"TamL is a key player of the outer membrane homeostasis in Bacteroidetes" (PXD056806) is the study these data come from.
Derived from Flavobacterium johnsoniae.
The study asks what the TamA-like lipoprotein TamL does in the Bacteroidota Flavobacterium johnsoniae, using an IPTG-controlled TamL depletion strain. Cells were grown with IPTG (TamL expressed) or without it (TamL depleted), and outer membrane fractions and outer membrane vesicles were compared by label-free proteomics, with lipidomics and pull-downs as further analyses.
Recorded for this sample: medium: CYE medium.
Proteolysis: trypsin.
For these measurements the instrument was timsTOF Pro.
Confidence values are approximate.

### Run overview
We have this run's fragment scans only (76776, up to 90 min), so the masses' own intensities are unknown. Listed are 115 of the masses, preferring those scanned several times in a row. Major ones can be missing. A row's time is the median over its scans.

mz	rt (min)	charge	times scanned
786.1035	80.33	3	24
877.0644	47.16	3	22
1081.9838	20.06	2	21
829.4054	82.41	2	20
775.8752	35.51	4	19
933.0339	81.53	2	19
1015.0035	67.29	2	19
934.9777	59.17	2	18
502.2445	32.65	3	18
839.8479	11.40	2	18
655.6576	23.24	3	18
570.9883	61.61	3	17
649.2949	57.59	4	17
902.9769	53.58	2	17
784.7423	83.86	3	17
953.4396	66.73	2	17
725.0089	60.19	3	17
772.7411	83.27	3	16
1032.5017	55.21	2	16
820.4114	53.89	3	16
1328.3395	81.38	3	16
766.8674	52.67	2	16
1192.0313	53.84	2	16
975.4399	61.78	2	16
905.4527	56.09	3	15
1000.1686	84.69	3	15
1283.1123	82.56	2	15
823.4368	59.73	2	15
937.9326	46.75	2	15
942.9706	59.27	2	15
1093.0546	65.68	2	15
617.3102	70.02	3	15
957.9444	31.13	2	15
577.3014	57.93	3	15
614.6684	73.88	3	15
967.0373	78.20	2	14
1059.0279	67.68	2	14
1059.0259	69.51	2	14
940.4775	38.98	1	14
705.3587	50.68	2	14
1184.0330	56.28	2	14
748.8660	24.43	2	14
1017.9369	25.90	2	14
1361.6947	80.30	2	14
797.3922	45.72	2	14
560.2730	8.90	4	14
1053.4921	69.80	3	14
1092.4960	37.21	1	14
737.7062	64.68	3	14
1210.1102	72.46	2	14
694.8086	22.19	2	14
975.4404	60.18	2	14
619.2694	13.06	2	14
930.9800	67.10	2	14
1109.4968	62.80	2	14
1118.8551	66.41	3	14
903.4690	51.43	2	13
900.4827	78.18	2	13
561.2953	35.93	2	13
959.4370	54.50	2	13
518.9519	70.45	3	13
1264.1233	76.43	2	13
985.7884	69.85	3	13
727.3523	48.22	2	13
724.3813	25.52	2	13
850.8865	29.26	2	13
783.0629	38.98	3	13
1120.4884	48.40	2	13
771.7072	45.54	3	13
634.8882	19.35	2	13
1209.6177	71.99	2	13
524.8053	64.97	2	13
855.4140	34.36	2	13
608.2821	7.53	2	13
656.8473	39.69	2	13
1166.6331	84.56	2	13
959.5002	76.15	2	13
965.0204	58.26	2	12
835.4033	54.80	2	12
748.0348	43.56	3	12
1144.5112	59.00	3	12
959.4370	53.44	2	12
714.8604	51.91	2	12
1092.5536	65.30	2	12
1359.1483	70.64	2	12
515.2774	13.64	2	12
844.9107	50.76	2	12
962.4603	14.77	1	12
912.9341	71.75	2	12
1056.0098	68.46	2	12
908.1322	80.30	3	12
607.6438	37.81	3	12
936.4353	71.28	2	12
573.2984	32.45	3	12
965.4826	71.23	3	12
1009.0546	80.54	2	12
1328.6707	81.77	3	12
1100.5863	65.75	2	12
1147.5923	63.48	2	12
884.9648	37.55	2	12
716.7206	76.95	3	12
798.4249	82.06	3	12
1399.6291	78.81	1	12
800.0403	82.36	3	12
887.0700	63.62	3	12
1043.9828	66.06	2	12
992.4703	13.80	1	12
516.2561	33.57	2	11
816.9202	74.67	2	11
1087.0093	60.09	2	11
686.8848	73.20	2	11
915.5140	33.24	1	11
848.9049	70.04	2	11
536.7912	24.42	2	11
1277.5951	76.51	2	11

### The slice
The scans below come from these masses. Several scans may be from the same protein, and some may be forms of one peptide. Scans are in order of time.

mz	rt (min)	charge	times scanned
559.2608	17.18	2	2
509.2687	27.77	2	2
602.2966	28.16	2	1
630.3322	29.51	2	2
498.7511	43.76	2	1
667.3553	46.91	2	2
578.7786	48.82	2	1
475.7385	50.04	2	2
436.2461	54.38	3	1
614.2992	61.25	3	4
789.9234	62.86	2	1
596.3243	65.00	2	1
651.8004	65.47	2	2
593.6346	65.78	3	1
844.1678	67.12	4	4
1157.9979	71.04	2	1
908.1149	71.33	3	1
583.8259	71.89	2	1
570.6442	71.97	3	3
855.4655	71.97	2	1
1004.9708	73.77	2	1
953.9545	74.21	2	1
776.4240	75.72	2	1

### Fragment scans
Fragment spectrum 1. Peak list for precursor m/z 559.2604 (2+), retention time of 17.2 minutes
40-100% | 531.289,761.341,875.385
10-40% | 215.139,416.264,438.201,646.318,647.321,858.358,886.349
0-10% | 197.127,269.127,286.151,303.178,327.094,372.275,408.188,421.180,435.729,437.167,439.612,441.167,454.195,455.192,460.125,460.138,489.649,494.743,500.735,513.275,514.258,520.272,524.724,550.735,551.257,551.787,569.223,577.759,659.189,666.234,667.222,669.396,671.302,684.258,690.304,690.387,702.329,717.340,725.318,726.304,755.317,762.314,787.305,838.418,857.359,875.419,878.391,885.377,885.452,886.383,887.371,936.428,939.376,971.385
Marked peaks:
- 303.178: y2 +QR
- 416.264: y3 +L
- 531.289: y4 +D
- 646.318: y5 +D
- 761.341: y6 +D
- 875.385: y7 +N
- 438.201: y7++
- 494.743: y8++ +I
- 286.151: y2-NH3
- 513.275: y4-H2O
- 514.258: y4-NH3
- 858.358: y7-NH3
- 454.195: b4-H2O
- 569.223: b5-H2O
- 684.258: b6-H2O
- 215.139: a2
Match: EINDDDLQR (99%)

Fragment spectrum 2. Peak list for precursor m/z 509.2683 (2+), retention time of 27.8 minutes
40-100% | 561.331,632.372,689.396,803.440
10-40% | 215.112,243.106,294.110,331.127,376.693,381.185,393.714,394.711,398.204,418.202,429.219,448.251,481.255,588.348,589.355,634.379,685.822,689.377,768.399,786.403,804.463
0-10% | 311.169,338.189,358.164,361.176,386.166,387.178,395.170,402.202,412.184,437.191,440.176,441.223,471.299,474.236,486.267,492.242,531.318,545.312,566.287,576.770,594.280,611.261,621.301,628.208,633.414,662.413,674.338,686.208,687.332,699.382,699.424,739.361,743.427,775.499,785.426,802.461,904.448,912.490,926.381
Marked peaks:
- 448.251: y4
- 561.331: y5 +I
- 632.372: y6 +A
- 689.396: y7 +G
- 803.440: y8 +N
- 386.166: b4
- 785.426: y8-H2O
- 786.403: y8-NH3
- 393.714: y8-NH3++
- 440.176: b5-NH3
- 243.106: internal NGA
Match: DVNGAISSVR (99%)

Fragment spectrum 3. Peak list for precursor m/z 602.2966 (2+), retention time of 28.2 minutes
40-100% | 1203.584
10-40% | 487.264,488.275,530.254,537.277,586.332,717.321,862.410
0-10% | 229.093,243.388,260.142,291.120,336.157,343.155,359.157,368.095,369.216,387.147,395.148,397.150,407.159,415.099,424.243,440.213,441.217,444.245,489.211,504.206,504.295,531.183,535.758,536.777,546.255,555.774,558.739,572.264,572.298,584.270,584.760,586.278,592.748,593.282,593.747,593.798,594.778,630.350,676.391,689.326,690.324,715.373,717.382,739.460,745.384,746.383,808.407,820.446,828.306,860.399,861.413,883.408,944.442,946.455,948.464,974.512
Marked peaks:
- 487.264: y4
- 586.332: y5 +V
- 715.373: y6 +E
- 944.442: y8 +DN
- 536.777: y9++ +K
- 260.142: b2 +MK
- 489.211: b4 +DN
- 717.321: b6 +EV
- 689.326: a6
- 593.282: precursor-H2O++
- 1203.584: precursor
Match: MKDNEVPWGK (99%)

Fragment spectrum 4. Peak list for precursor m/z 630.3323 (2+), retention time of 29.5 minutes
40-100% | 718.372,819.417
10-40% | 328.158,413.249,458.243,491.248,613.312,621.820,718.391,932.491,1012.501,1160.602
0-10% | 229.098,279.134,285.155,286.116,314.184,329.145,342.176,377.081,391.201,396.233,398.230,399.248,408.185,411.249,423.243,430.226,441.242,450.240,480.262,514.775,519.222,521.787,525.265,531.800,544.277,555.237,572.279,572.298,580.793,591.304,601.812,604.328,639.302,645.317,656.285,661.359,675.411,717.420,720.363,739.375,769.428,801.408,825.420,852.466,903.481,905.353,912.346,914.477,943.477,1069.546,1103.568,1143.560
Marked peaks:
- 491.248: y4
- 604.328: y5 +I
- 661.359: y6 +G
- 718.372: y7 +G
- 819.417: y8 +T
- 932.491: y9 +L
- 1103.568: y11 +GN
- 1160.602: y12 +G
- 580.793: y12++
- 328.158: b4
- 441.242: b5 +L
- 769.428: b9
- 801.408: y8-H2O
- 914.477: y9-H2O
- 458.243: y9-NH3++
- 514.775: y10-H2O++
- 1143.560: y12-NH3
- 572.279: y12-NH3++
- 423.243: b5-H2O
- 525.265: b6-NH3
- 639.302: b8-NH3
- 852.466: b10-H2O
- 413.249: a5
- 621.820: precursor-NH3++
- 285.155: internal GNL
- 342.176: internal GGNL
Match: VGGNLTGGITNEK (99%)

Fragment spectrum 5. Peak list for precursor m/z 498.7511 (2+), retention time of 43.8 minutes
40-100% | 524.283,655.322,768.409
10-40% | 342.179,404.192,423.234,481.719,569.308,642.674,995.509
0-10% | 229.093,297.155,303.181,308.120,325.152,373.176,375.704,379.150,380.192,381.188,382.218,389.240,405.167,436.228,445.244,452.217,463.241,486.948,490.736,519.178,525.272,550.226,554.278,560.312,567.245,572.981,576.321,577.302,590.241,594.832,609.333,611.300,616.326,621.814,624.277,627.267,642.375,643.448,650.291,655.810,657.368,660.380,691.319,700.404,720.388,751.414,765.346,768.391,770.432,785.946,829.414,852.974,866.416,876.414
Marked peaks:
- 423.234: y3 +FTR
- 524.283: y4 +T
- 655.322: y5 +M
- 768.409: y6 +L
- 229.093: b2 +NN
- 342.179: b3 +L
- 375.704: y6-H2O++
- 325.152: b3-NH3
Match: NNLMTFTR (99%)

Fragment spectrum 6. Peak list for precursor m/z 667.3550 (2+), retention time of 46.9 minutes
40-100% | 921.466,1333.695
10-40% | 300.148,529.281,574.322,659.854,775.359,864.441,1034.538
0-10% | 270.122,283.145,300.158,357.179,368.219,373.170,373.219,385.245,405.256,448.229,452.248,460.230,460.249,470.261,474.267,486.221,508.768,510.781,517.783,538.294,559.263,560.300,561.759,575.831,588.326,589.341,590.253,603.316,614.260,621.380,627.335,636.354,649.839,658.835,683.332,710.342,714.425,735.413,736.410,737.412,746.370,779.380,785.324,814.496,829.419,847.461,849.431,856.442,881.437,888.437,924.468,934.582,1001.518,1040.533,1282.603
Marked peaks:
- 460.249: y4
- 588.326: y5 +K
- 735.413: y6 +F
- 864.441: y7 +E
- 921.466: y8 +G
- 1034.538: y9 +L
- 517.783: y9++
- 574.322: y10++ +L
- 300.158: b3 +GEL
- 470.261: b5 +LG
- 746.370: b7 +EF
- 508.768: y9-H2O++
- 452.248: b5-H2O
- 856.442: b8-H2O
- 658.835: precursor-NH3++
- 1333.695: precursor
Match: GELLGEFKPTDK (99%)

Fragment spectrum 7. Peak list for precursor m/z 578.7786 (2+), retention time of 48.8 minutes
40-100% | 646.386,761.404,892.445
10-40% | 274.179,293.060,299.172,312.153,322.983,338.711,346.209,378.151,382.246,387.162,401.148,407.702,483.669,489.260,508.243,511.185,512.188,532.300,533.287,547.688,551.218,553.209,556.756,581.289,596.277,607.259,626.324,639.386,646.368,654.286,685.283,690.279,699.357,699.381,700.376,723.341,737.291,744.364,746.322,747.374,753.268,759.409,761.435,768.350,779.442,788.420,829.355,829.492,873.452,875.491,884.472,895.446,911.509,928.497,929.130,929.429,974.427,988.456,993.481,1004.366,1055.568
Marked peaks:
- 533.287: y5
- 646.386: y6 +I
- 761.404: y7 +D
- 892.445: y8 +M
- 993.481: y9 +T
- 511.185: b4
- 744.364: y7-NH3
- 378.151: b3-H2O
Match: YTMDITVDAK (99%)

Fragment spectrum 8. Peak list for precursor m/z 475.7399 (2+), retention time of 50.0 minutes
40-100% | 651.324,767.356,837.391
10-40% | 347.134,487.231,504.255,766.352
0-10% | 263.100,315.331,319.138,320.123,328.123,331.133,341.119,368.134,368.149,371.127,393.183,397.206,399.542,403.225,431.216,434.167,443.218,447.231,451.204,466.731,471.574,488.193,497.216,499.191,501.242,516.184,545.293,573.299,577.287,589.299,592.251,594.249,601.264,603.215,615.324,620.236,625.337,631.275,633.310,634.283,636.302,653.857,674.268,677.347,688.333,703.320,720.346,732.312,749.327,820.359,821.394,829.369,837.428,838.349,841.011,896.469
Marked peaks:
- 651.324: y5
- 766.352: y6 +D
- 837.391: y7 +A
- 447.231: b4
- 504.255: b5 +G
- 487.231: y4-NH3
- 749.327: y6-NH3
- 820.359: y7-NH3
- 601.264: b6-NH3
- 466.731: precursor-H2O++
- 320.123: internal DFG
- 434.167: internal DFGN
Match: IADFGNWK (99%)

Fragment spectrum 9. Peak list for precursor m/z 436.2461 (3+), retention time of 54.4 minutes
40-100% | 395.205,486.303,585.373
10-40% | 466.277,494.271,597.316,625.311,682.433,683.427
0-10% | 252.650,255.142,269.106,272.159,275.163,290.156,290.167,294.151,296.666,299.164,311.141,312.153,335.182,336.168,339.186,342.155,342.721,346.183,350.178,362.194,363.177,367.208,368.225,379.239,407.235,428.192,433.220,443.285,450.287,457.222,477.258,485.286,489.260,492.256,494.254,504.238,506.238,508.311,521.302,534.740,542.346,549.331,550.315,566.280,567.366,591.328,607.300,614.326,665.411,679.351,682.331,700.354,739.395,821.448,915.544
Marked peaks:
- 486.303: y4
- 585.373: y5 +V
- 682.433: y6 +P
- 407.235: y7++ +M
- 485.286: y9++ +GV
- 395.205: b4
- 494.271: b5 +V
- 625.311: b6 +M
- 821.448: b8 +PV
- 255.142: y2-NH3
- 368.225: y3-NH3
- 567.366: y5-H2O
- 665.411: y6-NH3
- 607.300: b6-H2O
- 367.208: a4
- 466.277: a5
- 597.316: a6
- 508.311: internal PVTIP
Match: SIHGVMPVTIPR (99%)

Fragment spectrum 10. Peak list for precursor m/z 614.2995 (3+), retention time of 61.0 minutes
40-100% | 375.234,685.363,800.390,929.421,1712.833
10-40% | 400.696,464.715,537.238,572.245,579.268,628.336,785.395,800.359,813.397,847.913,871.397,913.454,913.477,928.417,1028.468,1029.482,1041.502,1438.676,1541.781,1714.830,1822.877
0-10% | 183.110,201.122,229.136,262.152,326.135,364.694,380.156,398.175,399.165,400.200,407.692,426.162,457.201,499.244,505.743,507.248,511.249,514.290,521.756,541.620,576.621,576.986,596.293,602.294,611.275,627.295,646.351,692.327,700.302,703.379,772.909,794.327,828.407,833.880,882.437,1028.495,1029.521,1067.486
Marked peaks: -
Match: unknown

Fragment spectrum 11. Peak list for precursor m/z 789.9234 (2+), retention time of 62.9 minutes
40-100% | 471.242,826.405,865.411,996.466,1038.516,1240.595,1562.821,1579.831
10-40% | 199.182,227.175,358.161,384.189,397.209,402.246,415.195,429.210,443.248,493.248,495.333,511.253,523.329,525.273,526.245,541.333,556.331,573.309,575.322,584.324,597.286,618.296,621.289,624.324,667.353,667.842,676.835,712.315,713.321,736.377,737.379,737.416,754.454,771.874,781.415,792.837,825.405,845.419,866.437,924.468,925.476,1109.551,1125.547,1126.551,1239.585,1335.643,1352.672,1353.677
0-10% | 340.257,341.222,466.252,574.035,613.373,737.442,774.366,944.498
Marked peaks:
- 397.209: y3 +YSK
- 526.245: y4 +E
- 597.286: y5 +A
- 712.315: y6 +D
- 825.405: y7 +I
- 924.468: y8 +V
- 1038.516: y9 +N
- 1125.547: y10 +S
- 1239.585: y11 +N
- 1352.672: y12 +L
- 676.835: y12++
- 227.175: b2 +IL
- 340.257: b3 +L
- 541.333: b5 +NS
- 754.454: b7 +NV
- 511.253: y9-NH3++
- 1335.643: y12-NH3
- 667.842: y12-H2O++
- 523.329: b5-H2O
- 737.416: b7-NH3
- 199.182: a2
- 781.415: precursor-NH3++
- 415.195: internal NSNV
- 429.210: internal LNSN
- 925.476: y8 iso1
- 1240.595: y11 iso1
Match: ILLNSNVIDAEYSK (99%)
Probable co-eluting peptide: IIEDIMEYGNVQR, charge 2, m/z 790.39; its peaks: y3 402.246, b4 471.242, y5 573.309, y6 736.377, y7 865.411

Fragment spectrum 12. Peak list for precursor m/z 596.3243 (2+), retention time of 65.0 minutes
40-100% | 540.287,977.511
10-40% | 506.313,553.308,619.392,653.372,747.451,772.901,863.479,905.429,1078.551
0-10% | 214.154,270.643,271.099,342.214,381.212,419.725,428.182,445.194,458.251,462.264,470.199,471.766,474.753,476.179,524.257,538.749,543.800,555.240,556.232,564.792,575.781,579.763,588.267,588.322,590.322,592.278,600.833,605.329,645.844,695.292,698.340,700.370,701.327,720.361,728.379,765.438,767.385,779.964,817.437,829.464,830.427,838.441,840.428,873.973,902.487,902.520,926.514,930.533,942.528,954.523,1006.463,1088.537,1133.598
Marked peaks:
- 506.313: y4
- 619.392: y5 +I
- 747.451: y6 +Q
- 977.511: y8 +DD
- 1078.551: y9 +T
- 445.194: b4
- 342.214: y3-NH3
- 555.240: b5-H2O
- 556.232: b5-NH3
Match: LTDDQIFALR (99%)

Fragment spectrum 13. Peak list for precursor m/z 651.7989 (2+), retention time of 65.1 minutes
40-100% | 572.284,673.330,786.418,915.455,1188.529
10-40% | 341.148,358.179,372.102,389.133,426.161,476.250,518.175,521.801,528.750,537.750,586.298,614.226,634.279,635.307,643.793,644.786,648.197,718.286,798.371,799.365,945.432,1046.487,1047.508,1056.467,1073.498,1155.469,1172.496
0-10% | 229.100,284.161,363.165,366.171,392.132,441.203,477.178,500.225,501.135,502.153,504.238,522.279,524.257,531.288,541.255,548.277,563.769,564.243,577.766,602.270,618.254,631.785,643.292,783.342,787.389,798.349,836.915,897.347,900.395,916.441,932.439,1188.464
Marked peaks: -
Match: not identified

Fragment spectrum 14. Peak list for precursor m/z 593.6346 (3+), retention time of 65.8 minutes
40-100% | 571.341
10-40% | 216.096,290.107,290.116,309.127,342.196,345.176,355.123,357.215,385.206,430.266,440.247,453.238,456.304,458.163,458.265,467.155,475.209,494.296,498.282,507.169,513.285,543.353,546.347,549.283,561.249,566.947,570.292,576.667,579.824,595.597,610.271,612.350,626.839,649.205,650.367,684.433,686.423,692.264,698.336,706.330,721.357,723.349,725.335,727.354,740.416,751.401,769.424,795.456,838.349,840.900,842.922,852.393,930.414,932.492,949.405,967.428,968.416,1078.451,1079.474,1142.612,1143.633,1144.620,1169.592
Marked peaks:
- 723.349: y5
- 852.393: y6 +E
- 345.176: b3 +TKD
- 458.265: b4 +I
- 571.341: b5 +L
- 684.433: b6 +I
- 706.330: y5-NH3
- 949.405: y7-NH3
- 475.209: y7-NH3++
- 1078.451: y8-NH3
- 440.247: b4-H2O
- 795.456: b7-H2O
- 430.266: a4
- 543.353: a5
- 357.215: internal KDI
Match: TKDILIENEFDWQK (90%)

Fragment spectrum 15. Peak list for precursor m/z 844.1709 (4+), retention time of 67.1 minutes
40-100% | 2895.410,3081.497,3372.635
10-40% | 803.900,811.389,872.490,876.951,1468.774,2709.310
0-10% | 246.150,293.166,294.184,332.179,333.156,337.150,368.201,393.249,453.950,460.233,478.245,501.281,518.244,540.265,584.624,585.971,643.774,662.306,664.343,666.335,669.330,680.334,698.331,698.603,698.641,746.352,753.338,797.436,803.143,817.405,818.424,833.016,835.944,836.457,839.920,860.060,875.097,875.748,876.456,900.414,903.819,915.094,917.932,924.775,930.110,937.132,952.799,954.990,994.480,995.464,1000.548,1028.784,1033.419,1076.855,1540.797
Marked peaks: -
Match: no confident match
Seems to contain ions of: YKWSVSGDREDAAGVPDAPSHFQHTAGLVFK, charge 4, m/z 843.92; its peaks: y2 294.184, y3 393.249, b3 478.245, b5 664.343, y13 1468.774, y26 2709.310, y28 2895.410, y29 3081.497

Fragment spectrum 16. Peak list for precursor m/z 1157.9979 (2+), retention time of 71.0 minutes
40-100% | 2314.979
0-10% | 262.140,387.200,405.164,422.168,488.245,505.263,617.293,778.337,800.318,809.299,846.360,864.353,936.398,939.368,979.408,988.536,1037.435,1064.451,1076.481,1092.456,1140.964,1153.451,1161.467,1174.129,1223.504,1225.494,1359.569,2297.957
Marked peaks:
- 262.140: y2 +DK
- 422.168: y3 +C[+57.0215]
- 778.337: y6 +NEI
- 1037.435: y8 +VC[+57.0215]
- 1223.504: y10 +AD
- 979.408: b9
- 1092.456: y19-H2O++
- 846.360: b8-H2O
- 2314.979: precursor
Match: IGSETNDFDIADVC[+57.0215]NEIC[+57.0215]DK (90%)

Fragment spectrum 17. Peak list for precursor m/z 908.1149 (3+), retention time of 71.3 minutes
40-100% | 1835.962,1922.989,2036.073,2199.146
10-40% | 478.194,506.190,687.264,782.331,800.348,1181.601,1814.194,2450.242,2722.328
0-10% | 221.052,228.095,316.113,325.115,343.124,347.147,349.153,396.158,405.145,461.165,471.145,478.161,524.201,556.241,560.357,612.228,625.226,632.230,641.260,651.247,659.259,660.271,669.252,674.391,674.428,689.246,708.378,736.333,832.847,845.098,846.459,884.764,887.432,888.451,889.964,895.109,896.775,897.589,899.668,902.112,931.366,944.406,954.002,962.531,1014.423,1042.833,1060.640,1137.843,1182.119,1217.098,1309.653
Marked peaks:
- 560.357: y5
- 674.391: y6 +N
- 708.378: y13++
- 846.459: y15++ +YL
- 889.964: y16++ +S
- 1835.962: y17 +G
- 1922.989: y18 +S
- 2036.073: y19 +L
- 2199.146: y20 +Y
- 1181.601: y21++ +Y
- 524.201: b5
- 687.264: b6 +Y
- 800.348: b7 +L
- 944.406: b9 +SG
- 343.124: b4-H2O
- 506.190: b5-H2O
- 669.252: b6-H2O
- 782.331: b7-H2O
- 902.112: precursor-H2O+++
- 2722.328: precursor
Match: DGTSYYLSGSYLNNEGTIINSGLKR (90%)

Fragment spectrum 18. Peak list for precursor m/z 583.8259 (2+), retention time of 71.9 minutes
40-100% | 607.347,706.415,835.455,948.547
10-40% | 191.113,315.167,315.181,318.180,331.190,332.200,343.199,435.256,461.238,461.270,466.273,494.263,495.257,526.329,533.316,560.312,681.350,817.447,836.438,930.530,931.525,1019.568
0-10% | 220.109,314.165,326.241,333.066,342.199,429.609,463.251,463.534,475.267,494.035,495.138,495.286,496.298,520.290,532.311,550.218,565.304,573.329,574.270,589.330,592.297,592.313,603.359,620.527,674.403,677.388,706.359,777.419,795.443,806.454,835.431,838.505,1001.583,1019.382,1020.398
Marked peaks:
- 494.263: y4
- 607.347: y5 +L
- 706.415: y6 +V
- 835.455: y7 +E
- 948.547: y8 +L
- 1019.568: y9 +A
- 332.200: b3 +FAL
- 461.238: b4 +E
- 560.312: b5 +V
- 589.330: y5-H2O
- 817.447: y7-H2O
- 930.530: y8-H2O
- 931.525: y8-NH3
- 1001.583: y9-H2O
- 532.311: a5
Match: FALEVLYSPK (99%)

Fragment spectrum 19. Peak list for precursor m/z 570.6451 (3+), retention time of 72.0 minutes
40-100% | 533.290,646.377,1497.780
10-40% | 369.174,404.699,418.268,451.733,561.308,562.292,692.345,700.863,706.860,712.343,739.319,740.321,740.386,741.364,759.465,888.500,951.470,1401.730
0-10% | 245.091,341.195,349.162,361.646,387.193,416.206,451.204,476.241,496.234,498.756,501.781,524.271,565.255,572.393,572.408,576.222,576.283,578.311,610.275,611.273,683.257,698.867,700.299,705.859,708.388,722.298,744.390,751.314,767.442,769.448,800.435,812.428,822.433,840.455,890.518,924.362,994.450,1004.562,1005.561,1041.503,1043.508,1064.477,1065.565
Marked peaks:
- 418.268: y4
- 533.290: y5 +D
- 646.377: y6 +I
- 759.465: y7 +L
- 888.500: y8 +E
- 501.781: y9++ +N
- 700.863: y12++ +HNF
- 1497.780: y13 +P
- 561.308: b5
- 708.388: b6 +F
- 822.433: b7 +N
- 951.470: b8 +E
- 476.241: b8++
- 692.345: y12-NH3++
- 740.386: y13-H2O++
- 524.271: b9-NH3++
- 349.162: internal PHN
- 496.234: internal PHNF
- 610.275: internal PHNFN
- 739.319: internal PHNFNE
Match: VLPHNFNELIDASIK (99%)

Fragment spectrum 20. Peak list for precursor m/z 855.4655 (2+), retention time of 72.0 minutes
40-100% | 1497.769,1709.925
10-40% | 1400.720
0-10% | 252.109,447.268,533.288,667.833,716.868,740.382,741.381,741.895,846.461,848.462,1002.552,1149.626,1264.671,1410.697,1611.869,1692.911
Marked peaks:
- 533.288: y5
- 1002.552: y9
- 1149.626: y10 +F
- 1400.720: y12 +HN
- 1497.769: y13 +P
- 447.268: b4
- 740.382: y13-H2O++
- 716.868: b13-H2O++
- 846.461: precursor-H2O++
- 1709.925: precursor
- 252.109: internal HN
Match: VLPHNFNELIDASIK (90%)

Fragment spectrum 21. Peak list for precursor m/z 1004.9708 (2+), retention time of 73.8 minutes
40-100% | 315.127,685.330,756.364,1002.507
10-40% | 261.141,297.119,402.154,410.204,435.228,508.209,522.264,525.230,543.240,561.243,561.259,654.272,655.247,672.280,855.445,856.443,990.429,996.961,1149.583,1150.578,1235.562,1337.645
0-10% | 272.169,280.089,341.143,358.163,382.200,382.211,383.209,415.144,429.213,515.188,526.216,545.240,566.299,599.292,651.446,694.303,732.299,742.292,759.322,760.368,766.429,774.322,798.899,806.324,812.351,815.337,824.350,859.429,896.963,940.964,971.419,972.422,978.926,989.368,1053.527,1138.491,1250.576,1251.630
Marked peaks:
- 272.169: y2 +PR
- 435.228: y3 +Y
- 522.264: y4 +S
- 685.330: y5 +Y
- 756.364: y6 +A
- 855.445: y7 +V
- 1002.507: y8 +F
- 1149.583: y9 +F
- 1337.645: y11 +ST
- 315.127: b3 +EGQ
- 543.240: b5 +ID
- 672.280: b6 +E
- 759.322: b7 +S
- 297.119: b3-H2O
- 410.204: b4-H2O
- 525.230: b5-H2O
- 526.216: b5-NH3
- 654.272: b6-H2O
- 655.247: b6-NH3
- 742.292: b7-NH3
- 1235.562: b11-H2O
- 1150.578: y9 iso1
Match: EGQIDESTFFVAYSYPR (99%)

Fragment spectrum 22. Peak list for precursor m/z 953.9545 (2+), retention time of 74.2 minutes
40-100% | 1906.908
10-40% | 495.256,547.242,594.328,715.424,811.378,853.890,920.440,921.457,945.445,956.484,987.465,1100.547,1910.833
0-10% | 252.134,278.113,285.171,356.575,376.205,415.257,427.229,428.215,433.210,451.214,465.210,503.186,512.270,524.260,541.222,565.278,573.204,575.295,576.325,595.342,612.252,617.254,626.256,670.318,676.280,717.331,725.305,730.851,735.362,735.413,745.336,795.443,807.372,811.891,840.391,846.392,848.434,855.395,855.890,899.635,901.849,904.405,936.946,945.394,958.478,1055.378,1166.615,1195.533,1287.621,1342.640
Marked peaks:
- 495.256: y4
- 594.328: y5 +V
- 840.391: y7 +DM
- 987.465: y8 +F
- 1100.547: y9 +I
- 1342.640: y11 +NQ
- 853.890: y14++ +SYN
- 451.214: b4
- 807.372: b7 +NNQ
- 920.440: b8 +I
- 433.210: b4-H2O
- 547.242: b5-H2O
- 945.445: precursor-NH3++
- 1906.908: precursor
Match: SLSYNNQIFDMVAYNK (99%)

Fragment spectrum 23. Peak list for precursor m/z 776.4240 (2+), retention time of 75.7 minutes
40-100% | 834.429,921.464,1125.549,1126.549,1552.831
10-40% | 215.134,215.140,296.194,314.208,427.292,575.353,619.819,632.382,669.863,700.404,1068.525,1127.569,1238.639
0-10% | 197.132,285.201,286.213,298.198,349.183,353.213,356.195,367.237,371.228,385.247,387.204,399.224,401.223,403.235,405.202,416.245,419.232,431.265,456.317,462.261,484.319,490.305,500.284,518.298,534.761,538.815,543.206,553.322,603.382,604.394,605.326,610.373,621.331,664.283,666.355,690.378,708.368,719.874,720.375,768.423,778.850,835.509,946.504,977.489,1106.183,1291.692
Marked peaks:
- 349.183: y3 +SSR
- 462.261: y4 +L
- 575.353: y5 +I
- 690.378: y6 +D
- 834.429: y8 +GS
- 921.464: y9 +S
- 1068.525: y10 +F
- 534.761: y10++
- 1125.549: y11 +G
- 1238.639: y12 +L
- 619.819: y12++
- 719.874: y14++ +TV
- 215.140: b2 +IT
- 314.208: b3 +V
- 427.292: b4 +L
- 484.319: b5 +G
- 977.489: b10
- 197.132: b2-H2O
- 296.194: b3-H2O
- 700.404: b7-H2O
- 286.213: a3
- 456.317: a5
- 371.228: internal TVLG
- 720.375: y14++ iso1
- 1126.549: y11 iso1
Match: ITVLGFSGSDILSSR (99%)

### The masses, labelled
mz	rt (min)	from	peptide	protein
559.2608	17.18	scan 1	EINDDDLQR	Topoisomerase-4 subunit A (A0A1M5P390)
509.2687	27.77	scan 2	DVNGAISSVR	TonB-linked outer membrane protein, SusC/RagA family (A0A1M5JH18)
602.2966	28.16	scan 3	MKDNEVPWGK	Muramoyltetrapeptide carboxypeptidase (A0A1M5H888)
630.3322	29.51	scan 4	VGGNLTGGITNEK	TonB-linked outer membrane protein, SusC/RagA family (A0A1M5JH18)
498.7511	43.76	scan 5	NNLMTFTR	Phosphodiesterase (A5FN29)
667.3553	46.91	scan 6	GELLGEFKPTDK	Topoisomerase-4 subunit A (A0A1M5P390)
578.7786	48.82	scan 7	YTMDITVDAK	Peptidase M1 membrane alanine aminopeptidase domain-containing protein (A0A1M5J9L9)
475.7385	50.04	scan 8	IADFGNWK	Uncharacterized protein (A0A1M5G4N1)
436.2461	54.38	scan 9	SIHGVMPVTIPR	Muramoyltetrapeptide carboxypeptidase (A0A1M5H888)
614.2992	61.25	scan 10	unknown	-
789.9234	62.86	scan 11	ILLNSNVIDAEYSK	Hypothetical lipoprotein (A5FK45)
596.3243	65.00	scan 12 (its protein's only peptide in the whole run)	LTDDQIFALR	Uncharacterized protein (A0A1M6YDC3) (rests on one peptide)
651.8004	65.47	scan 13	unknown	-
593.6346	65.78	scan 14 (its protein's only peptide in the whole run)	TKDILIENEFDWQK	WbqC-like protein family protein (A0A1M5KS47) (rests on one peptide)
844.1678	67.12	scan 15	unknown	-
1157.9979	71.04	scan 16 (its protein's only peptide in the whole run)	IGSETNDFDIADVC[+57.0215]NEIC[+57.0215]DK	Nucleoside triphosphate pyrophosphohydrolase (A0A1J7CJQ9) (rests on one peptide)
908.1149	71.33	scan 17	DGTSYYLSGSYLNNEGTIINSGLKR	TonB-linked outer membrane protein, SusC/RagA family (A0A1M5JH18)
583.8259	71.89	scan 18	FALEVLYSPK	Topoisomerase-4 subunit A (A0A1M5P390)
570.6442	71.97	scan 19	VLPHNFNELIDASIK	Topoisomerase-4 subunit A (A0A1M5P390)
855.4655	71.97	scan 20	VLPHNFNELIDASIK	Topoisomerase-4 subunit A (A0A1M5P390)
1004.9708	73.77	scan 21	EGQIDESTFFVAYSYPR	Peptidase M1 membrane alanine aminopeptidase domain-containing protein (A0A1M5J9L9)
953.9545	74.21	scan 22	SLSYNNQIFDMVAYNK	RagB/SusD domain protein (A5FDB1)
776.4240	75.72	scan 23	ITVLGFSGSDILSSR	Uncharacterized protein (A0A1M5G4N1)

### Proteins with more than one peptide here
- Scans 1, 6, 18, 19 and 20: 4 peptides of Topoisomerase-4 subunit A (SAMN05444388_105220, A0A1M5P390). These scans cover residues 172-181, 222-236, 444-452 and 725-736 of its 906 residues.
- Scans 2, 4 and 17: 3 peptides of TonB-linked outer membrane protein, SusC/RagA family (SAMN05444388_102529, A0A1M5JH18). These scans cover residues 123-132, 349-373 and 390-402 of its 1059 residues.
- Scans 3 and 9: 2 peptides of Muramoyltetrapeptide carboxypeptidase (SAMN05444388_101733, A0A1M5H888). These scans cover residues 160-171 and 272-281 of its 334 residues.
- Scans 7 and 21: 2 peptides of Peptidase M1 membrane alanine aminopeptidase domain-containing protein (SAMN05444388_102437, A0A1M5J9L9). These scans cover residues 57-66 and 171-187 of its 623 residues.
- Scans 8 and 23: 2 peptides of Uncharacterized protein (SAMN05444388_101252, A0A1M5G4N1). These scans cover residues 38-45 and 58-72 of its 218 residues.